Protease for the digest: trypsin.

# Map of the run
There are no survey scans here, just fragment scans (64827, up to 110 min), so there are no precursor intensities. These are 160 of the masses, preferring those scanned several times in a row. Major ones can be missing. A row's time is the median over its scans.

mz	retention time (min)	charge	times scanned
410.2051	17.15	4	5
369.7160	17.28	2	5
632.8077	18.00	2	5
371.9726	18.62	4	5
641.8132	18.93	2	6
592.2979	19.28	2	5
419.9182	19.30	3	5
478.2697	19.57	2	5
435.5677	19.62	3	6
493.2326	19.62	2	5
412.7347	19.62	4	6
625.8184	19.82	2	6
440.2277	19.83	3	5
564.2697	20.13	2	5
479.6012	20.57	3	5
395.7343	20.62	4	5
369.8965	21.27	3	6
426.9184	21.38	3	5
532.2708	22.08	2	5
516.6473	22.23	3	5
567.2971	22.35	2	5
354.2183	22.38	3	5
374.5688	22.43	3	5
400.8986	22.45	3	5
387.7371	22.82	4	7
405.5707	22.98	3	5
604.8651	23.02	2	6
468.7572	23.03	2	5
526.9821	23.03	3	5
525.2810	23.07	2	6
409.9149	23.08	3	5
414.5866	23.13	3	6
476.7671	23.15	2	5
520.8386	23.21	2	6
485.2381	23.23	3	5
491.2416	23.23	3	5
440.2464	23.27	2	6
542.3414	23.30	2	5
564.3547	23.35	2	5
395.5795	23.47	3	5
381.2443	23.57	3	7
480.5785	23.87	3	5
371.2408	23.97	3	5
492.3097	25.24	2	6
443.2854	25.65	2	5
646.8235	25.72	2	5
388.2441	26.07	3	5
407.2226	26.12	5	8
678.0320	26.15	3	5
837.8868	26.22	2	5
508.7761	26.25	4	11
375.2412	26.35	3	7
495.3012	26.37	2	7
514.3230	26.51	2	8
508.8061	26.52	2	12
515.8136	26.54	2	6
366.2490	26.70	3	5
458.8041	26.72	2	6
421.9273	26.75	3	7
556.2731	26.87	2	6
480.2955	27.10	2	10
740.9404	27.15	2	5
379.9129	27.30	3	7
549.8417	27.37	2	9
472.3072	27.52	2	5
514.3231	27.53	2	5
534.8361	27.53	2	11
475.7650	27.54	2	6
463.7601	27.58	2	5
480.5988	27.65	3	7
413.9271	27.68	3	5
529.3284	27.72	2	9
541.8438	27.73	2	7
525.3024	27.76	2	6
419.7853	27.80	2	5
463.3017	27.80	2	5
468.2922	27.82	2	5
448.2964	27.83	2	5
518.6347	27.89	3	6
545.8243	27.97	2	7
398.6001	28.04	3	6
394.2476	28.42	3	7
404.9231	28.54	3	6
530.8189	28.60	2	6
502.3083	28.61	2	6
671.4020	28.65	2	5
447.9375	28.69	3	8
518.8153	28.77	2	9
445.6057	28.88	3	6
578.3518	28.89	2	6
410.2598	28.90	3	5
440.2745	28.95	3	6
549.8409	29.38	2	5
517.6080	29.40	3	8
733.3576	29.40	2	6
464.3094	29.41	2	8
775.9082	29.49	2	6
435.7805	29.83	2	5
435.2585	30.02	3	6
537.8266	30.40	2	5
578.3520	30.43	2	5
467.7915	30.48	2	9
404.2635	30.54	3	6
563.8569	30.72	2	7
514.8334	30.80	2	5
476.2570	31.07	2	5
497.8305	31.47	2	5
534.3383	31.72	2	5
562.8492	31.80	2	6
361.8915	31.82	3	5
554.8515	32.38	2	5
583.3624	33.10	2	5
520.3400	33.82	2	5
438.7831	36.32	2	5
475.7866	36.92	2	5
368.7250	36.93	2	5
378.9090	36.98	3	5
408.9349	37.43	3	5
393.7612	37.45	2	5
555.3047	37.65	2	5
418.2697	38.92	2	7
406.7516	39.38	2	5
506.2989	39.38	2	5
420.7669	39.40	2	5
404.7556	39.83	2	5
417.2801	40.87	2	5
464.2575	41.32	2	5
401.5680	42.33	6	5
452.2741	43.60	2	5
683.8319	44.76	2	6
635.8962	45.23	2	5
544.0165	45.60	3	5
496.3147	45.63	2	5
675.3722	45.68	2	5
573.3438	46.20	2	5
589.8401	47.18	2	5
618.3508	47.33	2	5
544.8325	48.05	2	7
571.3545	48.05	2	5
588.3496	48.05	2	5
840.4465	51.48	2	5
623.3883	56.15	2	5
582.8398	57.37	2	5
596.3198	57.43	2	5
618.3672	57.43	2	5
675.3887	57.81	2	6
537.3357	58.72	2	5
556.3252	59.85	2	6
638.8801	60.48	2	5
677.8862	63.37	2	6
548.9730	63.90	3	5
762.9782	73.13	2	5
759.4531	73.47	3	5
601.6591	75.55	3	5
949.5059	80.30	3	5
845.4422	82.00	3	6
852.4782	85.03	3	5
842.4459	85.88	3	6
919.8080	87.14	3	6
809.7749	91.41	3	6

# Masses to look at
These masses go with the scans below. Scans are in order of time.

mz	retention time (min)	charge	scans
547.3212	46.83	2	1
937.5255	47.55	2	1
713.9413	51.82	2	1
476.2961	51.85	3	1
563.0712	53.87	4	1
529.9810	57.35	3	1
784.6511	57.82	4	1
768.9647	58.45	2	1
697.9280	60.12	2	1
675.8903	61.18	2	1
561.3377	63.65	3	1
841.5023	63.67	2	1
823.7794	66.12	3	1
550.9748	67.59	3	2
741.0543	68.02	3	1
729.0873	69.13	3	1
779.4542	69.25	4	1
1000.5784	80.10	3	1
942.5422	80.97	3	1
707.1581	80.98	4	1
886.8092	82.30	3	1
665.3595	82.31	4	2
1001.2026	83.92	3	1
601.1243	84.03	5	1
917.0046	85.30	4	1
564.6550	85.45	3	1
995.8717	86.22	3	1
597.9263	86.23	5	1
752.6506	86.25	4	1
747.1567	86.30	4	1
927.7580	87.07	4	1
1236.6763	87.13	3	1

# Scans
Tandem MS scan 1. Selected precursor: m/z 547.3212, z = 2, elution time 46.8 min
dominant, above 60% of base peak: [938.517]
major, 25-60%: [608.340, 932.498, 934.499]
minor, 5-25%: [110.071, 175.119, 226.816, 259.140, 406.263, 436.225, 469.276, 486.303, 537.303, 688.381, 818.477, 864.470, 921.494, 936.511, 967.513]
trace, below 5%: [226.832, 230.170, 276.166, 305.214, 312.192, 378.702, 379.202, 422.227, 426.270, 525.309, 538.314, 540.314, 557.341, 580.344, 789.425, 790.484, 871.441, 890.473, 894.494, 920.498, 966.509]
Sequence: [+304.2071]-TMAPLTR
Certainty: 0.99
Peaks accounted for:
608.34 b3+
175.12 y1+
469.28 y4-NH3+
537.30 b2+
486.30 y4+
818.48 b5+
259.14 y2-NH3+
688.38 y6+
406.26 b1+
557.34 y5+
312.19 internal-PLT
540.31 y5-NH3+
790.48 a5+
580.34 a3+
538.31 parent-H2O++
276.17 y2+
305.21 tag ion

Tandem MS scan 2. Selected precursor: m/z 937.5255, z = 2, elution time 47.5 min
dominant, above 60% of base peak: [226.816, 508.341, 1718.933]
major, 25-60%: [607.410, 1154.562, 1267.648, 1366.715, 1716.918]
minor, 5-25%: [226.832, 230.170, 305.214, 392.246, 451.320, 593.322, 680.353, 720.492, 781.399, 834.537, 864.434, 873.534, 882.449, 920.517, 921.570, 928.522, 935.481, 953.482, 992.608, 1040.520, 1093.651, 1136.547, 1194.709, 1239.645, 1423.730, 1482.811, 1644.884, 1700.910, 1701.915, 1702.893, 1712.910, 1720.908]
Sequence: [+304.2071]-SSNSTTASNIVGK[+304.2071]
Certainty: 0.99
Peaks accounted for:
508.34 y2+
607.41 y3+
1366.72 b11+
1154.56 b9+
1267.65 b10+
882.45 b6+
953.48 b7+
392.25 b1+
928.52 parent-H2O++
921.57 y6+
451.32 y1+
593.32 b3+
781.40 b5+
680.35 b4+
1093.65 y8+
305.21 tag ion
720.49 y4+
992.61 y7+
1040.52 b8+
1136.55 b9-H2O+
834.54 y5+
864.43 b6-H2O+
1194.71 y9+
1482.81 y12+
1423.73 b12+
935.48 b7-H2O+
1239.65 a10+

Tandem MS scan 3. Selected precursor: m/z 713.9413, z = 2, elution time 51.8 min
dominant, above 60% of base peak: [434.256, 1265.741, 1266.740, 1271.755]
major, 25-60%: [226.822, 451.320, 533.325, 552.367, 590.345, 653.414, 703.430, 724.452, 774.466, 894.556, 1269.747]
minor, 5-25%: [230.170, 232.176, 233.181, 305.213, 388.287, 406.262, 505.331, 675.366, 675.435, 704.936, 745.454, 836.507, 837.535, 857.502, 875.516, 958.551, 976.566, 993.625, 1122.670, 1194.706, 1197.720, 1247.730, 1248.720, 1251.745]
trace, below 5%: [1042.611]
Sequence: [+304.2071]-EVGIATTK[+304.2071]
Certainty: 0.99
Peaks accounted for:
434.26 b1+
724.45 y4+
703.43 b4+
894.56 y6+
590.35 b3+
774.47 b5+
451.32 y1+
653.41 y3+
533.33 b2+
552.37 y2+
993.63 y7+
875.52 b6+
305.21 tag ion
675.44 a4+
704.94 parent-H2O++
837.54 y5+
976.57 b7+
505.33 a2+
406.26 a1+
958.55 b7-H2O+
857.50 b6-H2O+

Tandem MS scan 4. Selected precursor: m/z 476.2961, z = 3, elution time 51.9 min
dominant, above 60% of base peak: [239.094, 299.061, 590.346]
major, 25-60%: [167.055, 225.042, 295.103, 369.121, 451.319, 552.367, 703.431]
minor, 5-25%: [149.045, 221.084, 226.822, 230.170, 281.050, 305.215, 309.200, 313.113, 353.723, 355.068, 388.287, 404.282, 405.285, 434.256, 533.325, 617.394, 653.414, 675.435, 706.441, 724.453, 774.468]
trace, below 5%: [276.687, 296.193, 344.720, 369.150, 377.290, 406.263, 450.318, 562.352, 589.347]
The same neutral mass as scan 3, in a different charge state and at about the same time. Recurring here: scan 3's b2+, b3+, b4+, b5+, y1+, y2+, y3+ and y4+.
Sequence: [+304.2071]-EVGIATTK[+304.2071]
Certainty: 0.99
Peaks accounted for:
590.35 b3+
451.32 y1+
552.37 y2+
703.43 b4+
434.26 b1+
653.41 y3+
533.33 b2+
675.44 a4+
774.47 b5+
305.22 tag ion
353.72 y4-H2O++
724.45 y4+
706.44 y4-H2O+
276.69 y2++
406.26 a1+
562.35 a3+

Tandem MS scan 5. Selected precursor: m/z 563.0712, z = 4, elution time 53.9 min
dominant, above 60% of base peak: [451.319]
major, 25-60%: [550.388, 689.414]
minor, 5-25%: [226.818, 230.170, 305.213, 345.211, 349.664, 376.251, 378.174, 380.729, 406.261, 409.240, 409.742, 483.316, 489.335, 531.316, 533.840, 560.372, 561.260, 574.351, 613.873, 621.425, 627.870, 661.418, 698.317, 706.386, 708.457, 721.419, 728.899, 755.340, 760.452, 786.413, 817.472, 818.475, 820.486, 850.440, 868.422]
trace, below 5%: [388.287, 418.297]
Sequence: [+304.2071]-IDK[+304.2071]TGMSDDQVK[+304.2071]
Certainty: 0.99
Peaks accounted for:
451.32 y1+
550.39 y2+
627.87 b6++
483.32 b3++
786.41 b9++
533.84 b4++
728.90 b8++
305.21 tag ion
661.42 y3-NH3+
850.44 b10++
418.30 b1+
Likely co-fragmented peptide: [+304.2071]-TPAFVIGHGEEAR [z=3] - y5+ 561.26, b3+ 574.35, y6+ 698.32, b4+ 721.42, y7+ 755.34, b5+ 820.49, y8+ 868.42

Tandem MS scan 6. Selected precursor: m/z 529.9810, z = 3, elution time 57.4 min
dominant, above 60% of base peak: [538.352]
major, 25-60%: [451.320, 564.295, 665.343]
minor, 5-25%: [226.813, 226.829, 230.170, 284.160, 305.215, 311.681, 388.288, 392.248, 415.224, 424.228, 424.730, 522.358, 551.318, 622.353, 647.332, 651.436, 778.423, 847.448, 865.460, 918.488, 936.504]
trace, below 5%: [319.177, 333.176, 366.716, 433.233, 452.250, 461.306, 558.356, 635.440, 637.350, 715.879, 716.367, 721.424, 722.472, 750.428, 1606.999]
Sequence: [+304.2071]-M[+15.9949]VAVESLSK[+304.2071]
Certainty: 0.95
Peaks accounted for:
538.35 y2+
451.32 y1+
651.44 y3+
305.22 tag ion
622.35 b3+
551.32 b2+
452.25 b1+
558.36 b3-CH4SO+
721.42 b4+
Likely co-fragmented peptide: [+304.2071]-SGDTLSAISK[+304.2071] [z=3] - b3+ 564.30, b4+ 665.34, y4+ 722.47, b5+ 778.42, b6+ 865.46

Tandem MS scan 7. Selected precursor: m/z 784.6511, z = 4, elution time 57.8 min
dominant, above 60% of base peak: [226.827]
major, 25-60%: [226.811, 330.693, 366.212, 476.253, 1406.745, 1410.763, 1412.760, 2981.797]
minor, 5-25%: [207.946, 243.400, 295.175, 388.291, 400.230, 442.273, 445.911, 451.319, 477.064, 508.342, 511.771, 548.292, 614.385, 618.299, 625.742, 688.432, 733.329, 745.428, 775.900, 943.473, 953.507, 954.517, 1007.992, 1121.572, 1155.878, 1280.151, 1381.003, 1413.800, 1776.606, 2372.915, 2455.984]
Sequence: [+304.2071]-HFAAYGAVEGGK[+304.2071]EYNTVDMSPQR
Certainty: 0.99
Peaks accounted for:
330.69 b3++
476.25 b6++
366.21 b4++
1007.99 y15++
943.47 y14++
618.30 y5+
511.77 b7++
295.18 b2++
733.33 y6+
442.27 b1+
400.23 y3+
954.52 b13-H2O++

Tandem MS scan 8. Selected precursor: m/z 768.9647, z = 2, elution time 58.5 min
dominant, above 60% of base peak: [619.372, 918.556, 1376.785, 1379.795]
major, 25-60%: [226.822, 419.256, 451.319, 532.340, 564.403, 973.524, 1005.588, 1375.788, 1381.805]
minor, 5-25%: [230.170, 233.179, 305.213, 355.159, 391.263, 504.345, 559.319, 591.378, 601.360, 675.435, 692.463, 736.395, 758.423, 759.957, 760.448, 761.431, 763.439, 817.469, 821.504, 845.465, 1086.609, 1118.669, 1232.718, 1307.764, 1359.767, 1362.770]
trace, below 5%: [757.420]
Sequence: [+304.2071]-NLSPEQLK[+304.2071]
Certainty: 0.99
Peaks accounted for:
918.56 y5+
619.37 b3+
419.26 b1+
451.32 y1+
532.34 b2+
1005.59 y6+
973.52 b6+
564.40 y2+
1086.61 b7+
760.45 parent-NH3++
692.46 y3+
845.47 b5+
305.21 tag ion
504.35 a2+
1118.67 y7+
355.16 internal-PEQ
601.36 b3-H2O+
591.38 a3+
675.44 y3-NH3+
391.26 a1+
817.47 a5+
759.96 parent-H2O++
821.50 y4+

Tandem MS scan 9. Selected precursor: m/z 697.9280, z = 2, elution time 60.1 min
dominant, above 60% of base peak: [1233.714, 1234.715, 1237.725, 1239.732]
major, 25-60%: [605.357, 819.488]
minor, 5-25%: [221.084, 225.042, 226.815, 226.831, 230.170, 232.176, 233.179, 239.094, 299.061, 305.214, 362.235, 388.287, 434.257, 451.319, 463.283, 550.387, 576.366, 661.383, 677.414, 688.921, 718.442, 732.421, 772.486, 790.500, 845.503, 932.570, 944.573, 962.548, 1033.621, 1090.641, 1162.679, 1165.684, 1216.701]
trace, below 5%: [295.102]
Sequence: [+304.2071]-GTLPSPSK[+304.2071]
Certainty: 0.60
Peaks accounted for:
819.49 y5+
576.37 b3+
463.28 b2+
451.32 y1+
305.21 tag ion
362.24 b1+
932.57 y6+
1033.62 y7+
688.92 parent-H2O++
Likely co-fragmented peptide: [+304.2071]-EVQALVK[+304.2071] [z=2] - y2+ 550.39, b3+ 661.38, b4+ 732.42, b5+ 845.50, b6+ 944.57

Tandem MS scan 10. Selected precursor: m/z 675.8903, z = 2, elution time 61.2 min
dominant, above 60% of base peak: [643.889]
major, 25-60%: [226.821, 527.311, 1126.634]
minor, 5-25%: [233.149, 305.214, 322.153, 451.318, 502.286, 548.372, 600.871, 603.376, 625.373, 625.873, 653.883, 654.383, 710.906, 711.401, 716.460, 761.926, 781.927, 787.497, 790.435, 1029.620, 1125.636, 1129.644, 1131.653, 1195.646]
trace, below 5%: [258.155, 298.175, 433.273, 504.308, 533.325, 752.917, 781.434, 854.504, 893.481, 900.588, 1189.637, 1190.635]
Sequence: [+304.2071]-QAVAILEM[+15.9949]R
Certainty: 0.90
Peaks accounted for:
643.89 parent-CH4SO++
787.50 b5+
305.21 tag ion
603.38 b3+
322.15 y2+
1029.62 b7+
433.27 b1+
258.16 y2-CH4SO+
504.31 b2+
854.50 y8-CH4SO+
900.59 b6+

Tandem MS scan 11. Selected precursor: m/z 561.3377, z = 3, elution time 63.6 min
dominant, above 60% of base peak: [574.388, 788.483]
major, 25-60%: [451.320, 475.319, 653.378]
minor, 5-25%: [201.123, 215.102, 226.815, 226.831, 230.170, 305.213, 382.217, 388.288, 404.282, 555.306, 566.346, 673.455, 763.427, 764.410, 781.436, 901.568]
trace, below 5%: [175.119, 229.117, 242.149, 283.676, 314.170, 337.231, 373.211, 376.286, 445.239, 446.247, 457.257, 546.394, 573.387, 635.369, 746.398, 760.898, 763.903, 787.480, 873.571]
Sequence: [+304.2071]-VAVVDIQSDK[+304.2071]
Certainty: 0.99
Peaks accounted for:
788.48 b5+
574.39 b3+
653.38 y3+
475.32 b2+
451.32 y1+
566.35 y2+
404.28 b1+
673.46 b4+
764.41 y4-NH3+
781.44 y4+
382.22 y4-H2O++
201.12 internal-DI-CO
215.10 internal-VD
763.43 y4-H2O+
305.21 tag ion
901.57 b6+
376.29 a1+
314.17 internal-VVD
546.39 a3+
242.15 internal-IQ
229.12 internal-DI
635.37 y3-H2O+
283.68 y2++
873.57 a6+

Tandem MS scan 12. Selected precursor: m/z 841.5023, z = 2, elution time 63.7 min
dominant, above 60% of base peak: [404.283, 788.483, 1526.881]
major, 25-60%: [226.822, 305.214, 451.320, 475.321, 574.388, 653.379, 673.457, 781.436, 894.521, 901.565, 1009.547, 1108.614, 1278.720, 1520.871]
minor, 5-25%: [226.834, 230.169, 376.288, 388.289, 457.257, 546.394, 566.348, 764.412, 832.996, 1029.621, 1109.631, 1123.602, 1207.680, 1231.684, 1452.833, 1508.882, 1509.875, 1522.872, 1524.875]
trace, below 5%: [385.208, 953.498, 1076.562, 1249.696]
The same neutral mass as scan 11, in a different charge state and at about the same time. The peaks in common include scan 11's b3+, b4+, b5+, b6+, y1+, y2+, y3+ and y4+.
Sequence: [+304.2071]-VAVVDIQSDK[+304.2071]
Certainty: 0.99
Peaks accounted for:
788.48 b5+
404.28 b1+
475.32 b2+
451.32 y1+
574.39 b3+
894.52 y5+
653.38 y3+
1009.55 y6+
1278.72 y9+
673.46 b4+
781.44 y4+
1108.61 y7+
901.57 b6+
305.21 tag ion
376.29 a1+
1231.68 b9+
1029.62 b7+
566.35 y2+
1207.68 y8+
546.39 a3+
764.41 y4-NH3+
833.00 parent-NH3++
385.21 internal-AVVD

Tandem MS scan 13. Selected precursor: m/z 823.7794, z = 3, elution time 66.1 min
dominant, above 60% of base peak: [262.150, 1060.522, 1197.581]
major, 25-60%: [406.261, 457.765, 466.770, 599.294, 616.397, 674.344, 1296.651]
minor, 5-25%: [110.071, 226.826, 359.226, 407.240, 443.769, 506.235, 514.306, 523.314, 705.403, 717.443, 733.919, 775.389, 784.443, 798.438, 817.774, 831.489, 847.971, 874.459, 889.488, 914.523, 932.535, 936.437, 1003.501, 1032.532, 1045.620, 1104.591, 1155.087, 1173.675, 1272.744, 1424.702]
Sequence: [+304.2071]-TPLTNTLQVHGEVTPLSDSR
Certainty: 0.99
Peaks accounted for:
1060.52 y10+
262.15 y2+
1197.58 y11+
406.26 b1+
599.29 y11++
674.34 y6+
616.40 b3+
1296.65 y12+
874.46 y8+
717.44 b4+
1173.68 b8+
932.54 b6+
110.07 imm H
775.39 y7+
1045.62 b7+
1272.74 b9+
1003.50 y9+
798.44 b12++
831.49 b5+
1424.70 y13+
914.52 b6-H2O+
1032.53 y19++
705.40 b10++
847.97 b13++
817.77 parent-H2O+++
889.49 b14-H2O++
733.92 b11++
1104.59 b18++

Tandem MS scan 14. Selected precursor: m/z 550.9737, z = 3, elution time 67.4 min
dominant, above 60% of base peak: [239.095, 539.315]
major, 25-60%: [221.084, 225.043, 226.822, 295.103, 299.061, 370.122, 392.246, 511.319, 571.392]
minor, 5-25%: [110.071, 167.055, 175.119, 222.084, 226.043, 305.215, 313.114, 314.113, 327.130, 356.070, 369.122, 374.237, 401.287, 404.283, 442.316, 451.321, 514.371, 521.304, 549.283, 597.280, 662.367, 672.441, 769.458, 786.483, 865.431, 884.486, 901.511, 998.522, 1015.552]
Sequence: [+304.2071]-SFPNDNTGIILR
Certainty: 0.99
Peaks accounted for:
539.32 b2+
392.25 b1+
571.39 y5+
511.32 a2+
401.29 y3+
786.48 y7+
672.44 y6+
521.30 b2-H2O+
327.13 internal-PND
175.12 y1+
305.22 tag ion
884.49 y8-NH3+
514.37 y4+
901.51 y8+
998.52 y9-NH3+
865.43 b5+
1015.55 y9+
769.46 y7-NH3+

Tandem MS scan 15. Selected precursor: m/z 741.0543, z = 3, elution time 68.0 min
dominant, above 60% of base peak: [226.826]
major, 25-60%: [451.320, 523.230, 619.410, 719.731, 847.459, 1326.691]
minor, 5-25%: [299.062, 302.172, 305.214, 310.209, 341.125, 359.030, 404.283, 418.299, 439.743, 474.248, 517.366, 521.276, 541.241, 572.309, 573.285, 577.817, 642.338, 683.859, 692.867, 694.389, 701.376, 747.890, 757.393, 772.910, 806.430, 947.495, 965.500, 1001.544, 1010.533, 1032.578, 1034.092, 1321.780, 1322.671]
Sequence: [+304.2071]-IEWNYSTAADM[+15.9949]PAK[+304.2071]
Certainty: 0.90
Peaks accounted for:
619.41 y3+
451.32 y1+
847.46 b4+
310.21 y3++
1322.67 b9-H2O+
305.21 tag ion
1010.53 b5+
418.30 b1+

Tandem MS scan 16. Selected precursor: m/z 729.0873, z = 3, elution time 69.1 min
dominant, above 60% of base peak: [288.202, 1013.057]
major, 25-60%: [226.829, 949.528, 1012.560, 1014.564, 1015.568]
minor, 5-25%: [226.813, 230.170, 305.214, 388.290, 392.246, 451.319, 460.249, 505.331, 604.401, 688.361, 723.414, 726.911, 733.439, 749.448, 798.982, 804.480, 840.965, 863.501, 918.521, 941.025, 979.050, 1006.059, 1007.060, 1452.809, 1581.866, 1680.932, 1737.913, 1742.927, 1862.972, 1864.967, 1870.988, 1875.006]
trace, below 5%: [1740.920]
Sequence: [+304.2071]-SIVEANFK[+304.2071]VEGDLR
Certainty: 0.99
Peaks accounted for:
288.20 y2+
949.53 b12++
733.44 b4+
604.40 b3+
505.33 b2+
392.25 b1+
460.25 y4+
749.45 b8++
726.91 y10++
941.03 b12-NH3++
305.21 tag ion
1006.06 b13++
804.48 b5+
723.41 parent-NH3+++
863.50 b10++
1452.81 y10+
840.97 y12++
798.98 b9++
1581.87 y11+
918.52 b6+
1680.93 y12+
688.36 y6+

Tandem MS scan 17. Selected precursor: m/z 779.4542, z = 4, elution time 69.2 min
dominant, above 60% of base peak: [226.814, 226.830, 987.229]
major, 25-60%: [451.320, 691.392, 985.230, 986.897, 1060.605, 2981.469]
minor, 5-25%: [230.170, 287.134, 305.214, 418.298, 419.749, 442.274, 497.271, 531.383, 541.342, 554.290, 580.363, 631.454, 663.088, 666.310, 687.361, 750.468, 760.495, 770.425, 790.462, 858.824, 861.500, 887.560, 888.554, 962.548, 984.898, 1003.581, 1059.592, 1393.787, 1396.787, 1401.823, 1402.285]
Sequence: [+304.2071]-HVGGDELDK[+304.2071]LLAGK[+304.2071]DSDK[+304.2071] as its M+1 isotope
Certainty: 0.80
Peaks accounted for:
451.32 y1+
442.27 b1+
305.21 tag ion
663.09 y10+++
541.34 b2+

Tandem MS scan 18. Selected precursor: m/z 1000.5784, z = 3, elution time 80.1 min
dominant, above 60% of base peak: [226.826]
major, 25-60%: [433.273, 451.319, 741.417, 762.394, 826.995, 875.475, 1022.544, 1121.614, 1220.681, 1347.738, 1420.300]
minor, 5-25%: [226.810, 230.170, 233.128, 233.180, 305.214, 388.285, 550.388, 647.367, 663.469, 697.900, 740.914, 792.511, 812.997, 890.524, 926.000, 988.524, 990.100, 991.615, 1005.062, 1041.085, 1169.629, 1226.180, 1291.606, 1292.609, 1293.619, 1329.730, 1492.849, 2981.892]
Sequence: [+304.2071]-QVDDIFVVK[+304.2071]PSGDAQELVK[+304.2071]
Certainty: 0.99
Peaks accounted for:
827.00 b9++
1347.74 y10+
451.32 y1+
762.39 b4+
1022.54 b6+
1220.68 b8+
1121.61 b7+
875.48 b5+
433.27 b1+
663.47 y3+
647.37 b3+
550.39 y2+
991.62 y6+
305.21 tag ion
1226.18 y17-NH3++
890.52 y11++
1005.06 b13++
1329.73 y10-H2O+
792.51 y4+

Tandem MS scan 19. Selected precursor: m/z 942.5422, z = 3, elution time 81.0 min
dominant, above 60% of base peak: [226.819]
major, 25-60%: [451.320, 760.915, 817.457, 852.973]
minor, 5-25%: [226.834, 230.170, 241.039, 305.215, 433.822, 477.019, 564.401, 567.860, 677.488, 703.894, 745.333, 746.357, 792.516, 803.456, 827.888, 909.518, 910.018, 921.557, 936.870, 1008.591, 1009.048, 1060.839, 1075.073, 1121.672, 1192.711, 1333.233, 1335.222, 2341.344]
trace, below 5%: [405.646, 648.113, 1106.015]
Sequence: [+304.2071]-YK[+304.2071]VYEDNIAISEDLIK[+304.2071]
Certainty: 0.99
Peaks accounted for:
760.92 b7++
852.97 b9++
451.32 y1+
817.46 b8++
703.89 b6++
564.40 y2+
1008.59 y6+
677.49 y3+
1192.71 y8+
910.02 b10++ 13C
792.52 y4+
1121.67 y7+
909.52 b10++
936.87 parent-NH3+++
1075.07 b13++
1009.05 b12-NH3++
921.56 y5+
305.22 tag ion

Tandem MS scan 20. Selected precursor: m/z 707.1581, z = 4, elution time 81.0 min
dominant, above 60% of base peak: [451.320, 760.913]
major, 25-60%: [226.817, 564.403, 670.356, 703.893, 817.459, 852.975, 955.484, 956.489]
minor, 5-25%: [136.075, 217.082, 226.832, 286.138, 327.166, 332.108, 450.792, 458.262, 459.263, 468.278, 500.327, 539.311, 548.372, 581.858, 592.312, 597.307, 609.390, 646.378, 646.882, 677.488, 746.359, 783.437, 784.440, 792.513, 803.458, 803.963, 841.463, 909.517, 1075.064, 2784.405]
The same neutral mass as scan 19, in a different charge state and at about the same time. Shared peaks include scan 19's b8++, b9++, b10++, b13++, y1+, y2+, y3+ and y4+.
Sequence: [+304.2071]-YK[+304.2071]VYEDNIAISEDLIK[+304.2071]
Certainty: 0.99
Peaks accounted for:
760.91 b7++
451.32 y1+
852.98 b9++
703.89 b6++
564.40 y2+
817.46 b8++
500.33 b3++
332.11 internal-SED
1075.06 b13++
581.86 b4++
792.51 y4+
468.28 b1+
909.52 b10++
646.88 b5++ 13C
646.38 b5++
136.08 imm Y
450.79 b2++
677.49 y3+
217.08 internal-SE

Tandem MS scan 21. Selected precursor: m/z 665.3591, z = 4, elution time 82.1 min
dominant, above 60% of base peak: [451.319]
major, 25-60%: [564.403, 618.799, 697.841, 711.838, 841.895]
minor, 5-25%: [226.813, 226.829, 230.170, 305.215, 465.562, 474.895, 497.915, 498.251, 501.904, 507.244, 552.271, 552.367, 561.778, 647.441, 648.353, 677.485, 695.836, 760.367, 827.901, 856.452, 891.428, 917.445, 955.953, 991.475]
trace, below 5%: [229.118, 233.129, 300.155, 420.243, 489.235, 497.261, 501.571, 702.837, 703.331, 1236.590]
Sequence: [+304.2071]-DLDHAHENWPYVEALLK[+304.2071]
Certainty: 0.99
Peaks accounted for:
451.32 y1+
711.84 b9++
564.40 y2+
841.90 b11++
618.80 b8++
677.49 y3+
474.90 b9+++
955.95 b13++
507.24 b10+++
891.43 b12++
561.78 b7++
648.35 b3+
760.37 b10++
305.22 tag ion
856.45 b5+
991.48 b14++
300.16 internal-VEA
489.24 internal-PYVE
497.26 b6++
229.12 internal-LD
703.33 b9-NH3++
702.84 b9-H2O++
420.24 b1+
1236.59 b8+

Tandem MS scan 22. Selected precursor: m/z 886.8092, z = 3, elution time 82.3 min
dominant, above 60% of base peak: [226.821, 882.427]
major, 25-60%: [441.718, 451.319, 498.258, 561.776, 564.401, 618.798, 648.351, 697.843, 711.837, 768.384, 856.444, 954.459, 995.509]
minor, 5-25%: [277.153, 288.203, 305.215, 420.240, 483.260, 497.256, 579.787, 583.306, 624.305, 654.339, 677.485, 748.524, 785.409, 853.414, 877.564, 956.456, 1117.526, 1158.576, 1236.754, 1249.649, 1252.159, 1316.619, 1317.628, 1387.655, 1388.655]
The same neutral mass as scan 21, in a different charge state and at about the same time. The peaks in common include that scan's b5+, b6++, b7++, b8++, b9++, y1+, y2+ and y3+.
Sequence: [+304.2071]-DLDHAHENWPYVEALLK[+304.2071]
Certainty: 0.99
Peaks accounted for:
882.43 b12-H2O++
618.80 b8++
451.32 y1+
564.40 y2+
711.84 b9++
856.44 b5+
561.78 b7++
648.35 b3+
1236.75 y8+
877.56 y5+
785.41 b4+
305.22 tag ion
497.26 b6++
677.49 y3+
748.52 y4+
420.24 b1+
Likely co-fragmented peptide: [+304.2071]-YDANNIYLAAQYTQTYNATR [z=3] - b2+ 583.31, y5+ 624.31, b3+ 654.34, b4+ 768.38, y7+ 853.41, y8+ 954.46, b6+ 995.51, y9+ 1117.53, b7+ 1158.58, y11+ 1316.62, y12+ 1387.66

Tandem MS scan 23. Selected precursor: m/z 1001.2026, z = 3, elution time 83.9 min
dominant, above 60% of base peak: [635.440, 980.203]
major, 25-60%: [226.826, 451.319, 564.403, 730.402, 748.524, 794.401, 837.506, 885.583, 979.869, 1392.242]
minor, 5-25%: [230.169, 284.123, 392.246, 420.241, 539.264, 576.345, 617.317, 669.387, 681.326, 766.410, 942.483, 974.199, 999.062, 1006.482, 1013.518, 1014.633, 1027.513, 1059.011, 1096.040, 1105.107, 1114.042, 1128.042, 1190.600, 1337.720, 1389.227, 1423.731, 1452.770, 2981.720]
Sequence: [+304.2071]-DM[+15.9949]GGLPDALFVIDADHEHIAIK[+304.2071]
Certainty: 0.99
Peaks accounted for:
980.20 parent-CH4SO+++ 13C
635.44 y3+
451.32 y1+
794.40 b5+
885.58 y5+
748.52 y4+
979.87 parent-CH4SO+++
730.40 b5-CH4SO+
564.40 y2+
576.35 y7++
420.24 b1+
942.48 b7-CH4SO+
284.12 internal-PDA
1190.60 b9+
1014.63 y6+
392.25 a1+
1006.48 b7+
1013.52 b8-CH4SO+
1059.01 b17++
766.41 a5+
617.32 b4-CH4SO+
1452.77 y10+

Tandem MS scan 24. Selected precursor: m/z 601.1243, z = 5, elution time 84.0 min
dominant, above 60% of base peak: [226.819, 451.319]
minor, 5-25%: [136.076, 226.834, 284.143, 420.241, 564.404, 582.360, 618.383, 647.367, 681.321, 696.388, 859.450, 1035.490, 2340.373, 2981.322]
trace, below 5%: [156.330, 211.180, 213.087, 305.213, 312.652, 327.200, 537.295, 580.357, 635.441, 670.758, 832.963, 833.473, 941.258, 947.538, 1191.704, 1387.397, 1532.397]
Same neutral mass as scan 23, in a different charge state and at about the same time. Recurring here: scan 23's b1+, y1+, y2+ and y3+.
Sequence: [+304.2071]-DM[+15.9949]GGLPDALFVIDADHEHIAIK[+304.2071]
Certainty: 0.90
Peaks accounted for:
451.32 y1+
681.32 b4+
564.40 y2+
420.24 b1+
635.44 y3+
305.21 tag ion
832.96 y12++

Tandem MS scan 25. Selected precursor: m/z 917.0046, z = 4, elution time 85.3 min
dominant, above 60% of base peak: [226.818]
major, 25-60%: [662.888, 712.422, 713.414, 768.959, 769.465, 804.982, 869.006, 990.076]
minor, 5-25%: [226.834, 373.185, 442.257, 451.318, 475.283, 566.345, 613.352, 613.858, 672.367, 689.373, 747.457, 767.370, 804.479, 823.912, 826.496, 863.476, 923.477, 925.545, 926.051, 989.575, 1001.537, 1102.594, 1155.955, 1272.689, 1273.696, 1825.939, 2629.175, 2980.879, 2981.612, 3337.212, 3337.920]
Sequence: [+304.2071]-SK[+304.2071]GNTEVVIAEIQP[+15.9949]GAMVGEMALFDK[+304.2071] as its M+2 isotope
Certainty: 0.35
Runners-up: [+304.2071]-SK[+304.2071]GNTEVVIAEIQPGAMVGEM[+15.9949]ALFDK[+304.2071] as its M+2 isotope (prob. 0.30); [+304.2071]-SK[+304.2071]GNTEVVIAEIQPGAM[+15.9949]VGEMALFDK[+304.2071] as its M+2 isotope (prob. 0.25)
The site of the modification is ambiguous.
Peaks accounted for, assuming the first:
869.01 b11++
712.42 b8++
662.89 b7++
713.41 y3+
769.47 b9++ 13C
768.96 b9++
804.98 b10++ 13C
990.08 b13++ 13C
804.48 b10++
566.35 y2+
451.32 y1+
926.05 b12++ 13C
613.86 b6++ 13C
826.50 y4+
989.58 b13++
613.35 b6++
925.55 b12++

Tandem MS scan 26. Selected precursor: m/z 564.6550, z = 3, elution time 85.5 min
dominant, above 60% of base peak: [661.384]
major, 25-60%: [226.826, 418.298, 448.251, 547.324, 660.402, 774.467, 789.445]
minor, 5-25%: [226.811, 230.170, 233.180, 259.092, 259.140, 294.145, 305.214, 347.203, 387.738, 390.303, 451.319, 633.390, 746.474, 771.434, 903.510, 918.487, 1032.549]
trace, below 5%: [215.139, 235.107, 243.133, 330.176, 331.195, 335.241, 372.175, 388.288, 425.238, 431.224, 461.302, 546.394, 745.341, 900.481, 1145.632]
Sequence: [+304.2071]-IENLEELVTATR
Certainty: 0.99
Peaks accounted for:
661.38 b3+
448.25 y4+
789.45 y7+
547.32 y5+
660.40 y6+
418.30 b1+
774.47 b4+
918.49 y8+
1032.55 b6+
903.51 b5+
305.21 tag ion
771.43 y7-H2O+
633.39 a3+
347.20 y3+
746.47 a4+
390.30 a1+
259.14 y2-NH3+
259.09 internal-EE
215.14 internal-LE-CO
900.48 y8-H2O+
243.13 internal-LE
330.18 y3-NH3+
431.22 y4-NH3+
372.18 internal-LEE
1145.63 b7+

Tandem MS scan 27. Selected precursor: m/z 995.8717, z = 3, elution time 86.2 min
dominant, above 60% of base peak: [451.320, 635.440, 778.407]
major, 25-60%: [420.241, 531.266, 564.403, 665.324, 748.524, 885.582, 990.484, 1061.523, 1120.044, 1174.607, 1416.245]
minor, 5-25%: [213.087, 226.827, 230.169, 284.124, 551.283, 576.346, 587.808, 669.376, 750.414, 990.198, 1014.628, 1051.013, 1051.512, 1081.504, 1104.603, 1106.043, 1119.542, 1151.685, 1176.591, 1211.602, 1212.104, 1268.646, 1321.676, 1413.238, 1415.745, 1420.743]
Relative to scan 24, this peptide measures about 15.99 Da lighter. Shared peaks include that scan's b1+, y1+, y2+ and y3+. Moved by the same mass: scan 24's b4+ to 665.32.
Sequence: [+304.2071]-DMGGLPDALFVIDADHEHIAIK[+304.2071]
Certainty: 0.99
Peaks accounted for:
778.41 b5+
635.44 y3+
451.32 y1+
885.58 y5+
665.32 b4+
420.24 b1+
748.52 y4+
564.40 y2+
1120.04 b18++ 13C
1061.52 b8+
1174.61 b9+
990.48 b7+
750.41 a5+
1051.51 b17++ 13C
1119.54 b18++
284.12 internal-PDA
1212.10 b20++ 13C
1014.63 y6+
1321.68 b10+
576.35 y7++
990.20 parent-NH3+++
1051.01 b17++
1420.74 b11+
669.38 y9++
1104.60 y17++
551.28 b2+
213.09 internal-PD
1151.69 y7+
1211.60 b20++

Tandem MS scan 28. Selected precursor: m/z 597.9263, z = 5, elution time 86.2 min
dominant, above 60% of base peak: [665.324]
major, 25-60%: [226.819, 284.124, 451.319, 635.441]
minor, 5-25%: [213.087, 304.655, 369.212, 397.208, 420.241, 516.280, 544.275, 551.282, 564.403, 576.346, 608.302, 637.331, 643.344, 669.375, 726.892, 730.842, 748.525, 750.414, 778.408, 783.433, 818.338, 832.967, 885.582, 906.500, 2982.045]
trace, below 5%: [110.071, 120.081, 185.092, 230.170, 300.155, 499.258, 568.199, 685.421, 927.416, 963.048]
The same neutral mass as scan 27, at another charge and at about the same time. Shared peaks include scan 27's b5+, y1+, y2+, y3+, y4+, y5+, y7++ and y9++.
Sequence: [+304.2071]-DMGGLPDALFVIDADHEHIAIK[+304.2071]
Certainty: 0.99
Peaks accounted for:
665.32 b4+
284.12 internal-PDA
451.32 y1+
635.44 y3+
783.43 y11++
778.41 b5+
832.97 y12++
906.50 y13++
213.09 internal-PD
726.89 y10++
420.24 b1+
564.40 y2+
544.28 internal-PDALF
750.41 a5+
397.21 internal-LPDA
748.53 y4+
608.30 b3+
885.58 y5+
643.34 internal-PDALFV
576.35 y7++
669.38 y9++
637.33 a4+
551.28 b2+
963.05 y14++
120.08 imm F
185.09 internal-PD-CO
300.16 internal-DAL
110.07 imm H

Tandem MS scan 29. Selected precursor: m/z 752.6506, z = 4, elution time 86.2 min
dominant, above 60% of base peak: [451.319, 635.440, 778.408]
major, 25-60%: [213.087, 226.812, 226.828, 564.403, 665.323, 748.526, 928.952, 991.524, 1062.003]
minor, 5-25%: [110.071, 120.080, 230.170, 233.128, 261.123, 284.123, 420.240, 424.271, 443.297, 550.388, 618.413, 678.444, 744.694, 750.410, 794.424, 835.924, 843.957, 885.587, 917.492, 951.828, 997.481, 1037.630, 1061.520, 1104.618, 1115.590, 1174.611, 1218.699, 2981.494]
Against scan 28, this peptide measures about 21.98 Da heavier. Shared peaks include scan 28's b1+, b4+, b5+, y1+, y2+, y3+, y4+ and y5+. Shifted by that mass, divided by the ion's charge: that scan's y11++ to 794.42, y12++ to 843.96, y13++ to 917.49.
Sequence: [+304.2071]-DMGGLPDALFVIDADHEHIAIK[+304.2071], carrying a sodium ion in place of a proton (+21.982 Da) at an undetermined site
Certainty: 0.90
Peaks accounted for:
451.32 y1+
778.41 b5+
635.44 y3+
564.40 y2+
665.32 b4+
748.53 y4+
1062.00 b17++
213.09 internal-PD
284.12 internal-PDA
110.07 imm H
420.24 b1+
917.49 y13++
843.96 y12++
997.48 b16++
1061.52 b8+
794.42 y11++
750.41 a5+
618.41 y3-NH3+
120.08 imm F
1115.59 y17++
885.59 y5+
443.30 y5++
1174.61 b9+

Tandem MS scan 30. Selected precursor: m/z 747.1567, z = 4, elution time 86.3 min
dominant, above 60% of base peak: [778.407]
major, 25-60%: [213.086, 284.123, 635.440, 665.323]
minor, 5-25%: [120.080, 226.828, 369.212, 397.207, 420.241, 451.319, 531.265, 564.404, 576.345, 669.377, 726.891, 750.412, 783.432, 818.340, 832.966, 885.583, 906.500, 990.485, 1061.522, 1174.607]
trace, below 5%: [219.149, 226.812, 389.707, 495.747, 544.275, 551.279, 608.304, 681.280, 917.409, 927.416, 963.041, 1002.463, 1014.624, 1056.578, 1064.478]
The same neutral mass as scan 28, at another charge and at about the same time. The peaks in common include scan 28's y5+, y7++, y9++, y10++, y11++, y12++, y13++ and y14++.
Sequence: [+304.2071]-DMGGLPDALFVIDADHEHIAIK[+304.2071]
Certainty: 0.99
Peaks accounted for:
778.41 b5+
665.32 b4+
284.12 internal-PDA
635.44 y3+
213.09 internal-PD
451.32 y1+
906.50 y13++
783.43 y11++
750.41 a5+
832.97 y12++
1061.52 b8+
564.40 y2+
885.58 y5+
726.89 y10++
990.49 b7+
669.38 y9++
576.35 y7++
420.24 b1+
1174.61 b9+
120.08 imm F
397.21 internal-LPDA
963.04 y14++
1014.62 y6+
608.30 b3+
544.28 internal-PDALF
551.28 b2+

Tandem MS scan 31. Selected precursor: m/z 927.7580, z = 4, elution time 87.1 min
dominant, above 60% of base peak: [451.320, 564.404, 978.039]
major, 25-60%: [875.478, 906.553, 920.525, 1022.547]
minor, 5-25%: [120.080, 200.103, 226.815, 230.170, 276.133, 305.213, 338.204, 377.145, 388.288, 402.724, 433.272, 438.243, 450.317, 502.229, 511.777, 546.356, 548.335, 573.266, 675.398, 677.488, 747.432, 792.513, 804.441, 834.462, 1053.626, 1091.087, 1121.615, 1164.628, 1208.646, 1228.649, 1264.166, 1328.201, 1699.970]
Sequence: [+304.2071]-QLEEAFVSAQK[+304.2071]DPEFQAQFNDLLK[+304.2071]
Certainty: 0.99
Peaks accounted for:
451.32 y1+
978.04 b12++
564.40 y2+
875.48 b5+
1022.55 b6+
920.53 b11++
906.55 y5+
677.49 y3+
804.44 b4+
120.08 imm F
1091.09 b14++
1121.62 b7+
792.51 y4+
1053.63 y6+
675.40 b3+
1164.63 b15++
1228.65 b16++
546.36 b2+
433.27 b1+
377.15 internal-FND
305.21 tag ion
1264.17 b17++
548.34 internal-K[+304.2071]D
573.27 internal-PEFQA
502.23 internal-PEFQ
276.13 internal-FQ
200.10 internal-AQ
1208.65 b8+
747.43 internal-AQK[+304.2071]D
1328.20 b18++

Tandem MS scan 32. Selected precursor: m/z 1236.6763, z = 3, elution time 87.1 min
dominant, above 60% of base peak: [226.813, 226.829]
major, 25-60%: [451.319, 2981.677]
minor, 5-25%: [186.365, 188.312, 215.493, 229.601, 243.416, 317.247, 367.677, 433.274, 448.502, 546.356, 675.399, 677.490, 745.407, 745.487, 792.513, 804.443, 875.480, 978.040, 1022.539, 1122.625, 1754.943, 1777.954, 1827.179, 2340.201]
Same neutral mass as scan 31, in a different charge state and at about the same time. Shared peaks include that scan's b3+, b4+, b5+, b6+, b12++, y1+, y3+ and y4+.
Sequence: [+304.2071]-QLEEAFVSAQK[+304.2071]DPEFQAQFNDLLK[+304.2071]
Certainty: 0.90
Peaks accounted for:
451.32 y1+
978.04 b12++
433.27 b1+
875.48 b5+
804.44 b4+
1022.54 b6+
792.51 y4+
677.49 y3+
546.36 b2+
675.40 b3+

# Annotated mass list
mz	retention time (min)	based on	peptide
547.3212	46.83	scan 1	[+304.2071]-TMAPLTR
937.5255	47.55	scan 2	[+304.2071]-SSNSTTASNIVGK[+304.2071]
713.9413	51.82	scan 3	[+304.2071]-EVGIATTK[+304.2071]
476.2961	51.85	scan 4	[+304.2071]-EVGIATTK[+304.2071]
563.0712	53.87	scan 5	[+304.2071]-IDK[+304.2071]TGMSDDQVK[+304.2071]
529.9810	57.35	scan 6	[+304.2071]-M[+15.9949]VAVESLSK[+304.2071]
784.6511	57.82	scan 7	[+304.2071]-HFAAYGAVEGGK[+304.2071]EYNTVDMSPQR
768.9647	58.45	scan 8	[+304.2071]-NLSPEQLK[+304.2071]
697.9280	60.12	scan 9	[+304.2071]-GTLPSPSK[+304.2071] (uncertain)
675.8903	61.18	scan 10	[+304.2071]-QAVAILEM[+15.9949]R
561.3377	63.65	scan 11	[+304.2071]-VAVVDIQSDK[+304.2071]
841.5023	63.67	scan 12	[+304.2071]-VAVVDIQSDK[+304.2071]
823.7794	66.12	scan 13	[+304.2071]-TPLTNTLQVHGEVTPLSDSR
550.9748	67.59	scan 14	[+304.2071]-SFPNDNTGIILR
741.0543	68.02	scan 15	[+304.2071]-IEWNYSTAADM[+15.9949]PAK[+304.2071]
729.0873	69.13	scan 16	[+304.2071]-SIVEANFK[+304.2071]VEGDLR
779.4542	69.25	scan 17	[+304.2071]-HVGGDELDK[+304.2071]LLAGK[+304.2071]DSDK[+304.2071] as its M+1 isotope (uncertain)
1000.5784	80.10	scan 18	[+304.2071]-QVDDIFVVK[+304.2071]PSGDAQELVK[+304.2071]
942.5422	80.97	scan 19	[+304.2071]-YK[+304.2071]VYEDNIAISEDLIK[+304.2071]
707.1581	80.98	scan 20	[+304.2071]-YK[+304.2071]VYEDNIAISEDLIK[+304.2071]
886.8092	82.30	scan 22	[+304.2071]-DLDHAHENWPYVEALLK[+304.2071]
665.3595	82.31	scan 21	[+304.2071]-DLDHAHENWPYVEALLK[+304.2071]
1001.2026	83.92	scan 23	[+304.2071]-DM[+15.9949]GGLPDALFVIDADHEHIAIK[+304.2071]
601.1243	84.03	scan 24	[+304.2071]-DM[+15.9949]GGLPDALFVIDADHEHIAIK[+304.2071]
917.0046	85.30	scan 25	[+304.2071]-SK[+304.2071]GNTEVVIAEIQP[+15.9949]GAMVGEMALFDK[+304.2071] as its M+2 isotope (site uncertain)
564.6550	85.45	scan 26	[+304.2071]-IENLEELVTATR
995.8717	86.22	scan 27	[+304.2071]-DMGGLPDALFVIDADHEHIAIK[+304.2071]
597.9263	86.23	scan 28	[+304.2071]-DMGGLPDALFVIDADHEHIAIK[+304.2071]
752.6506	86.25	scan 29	[+304.2071]-DMGGLPDALFVIDADHEHIAIK[+304.2071], carrying a sodium ion in place of a proton (+21.982 Da) at an undetermined site
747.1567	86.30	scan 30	[+304.2071]-DMGGLPDALFVIDADHEHIAIK[+304.2071]
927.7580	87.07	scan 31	[+304.2071]-QLEEAFVSAQK[+304.2071]DPEFQAQFNDLLK[+304.2071]
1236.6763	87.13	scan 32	[+304.2071]-QLEEAFVSAQK[+304.2071]DPEFQAQFNDLLK[+304.2071]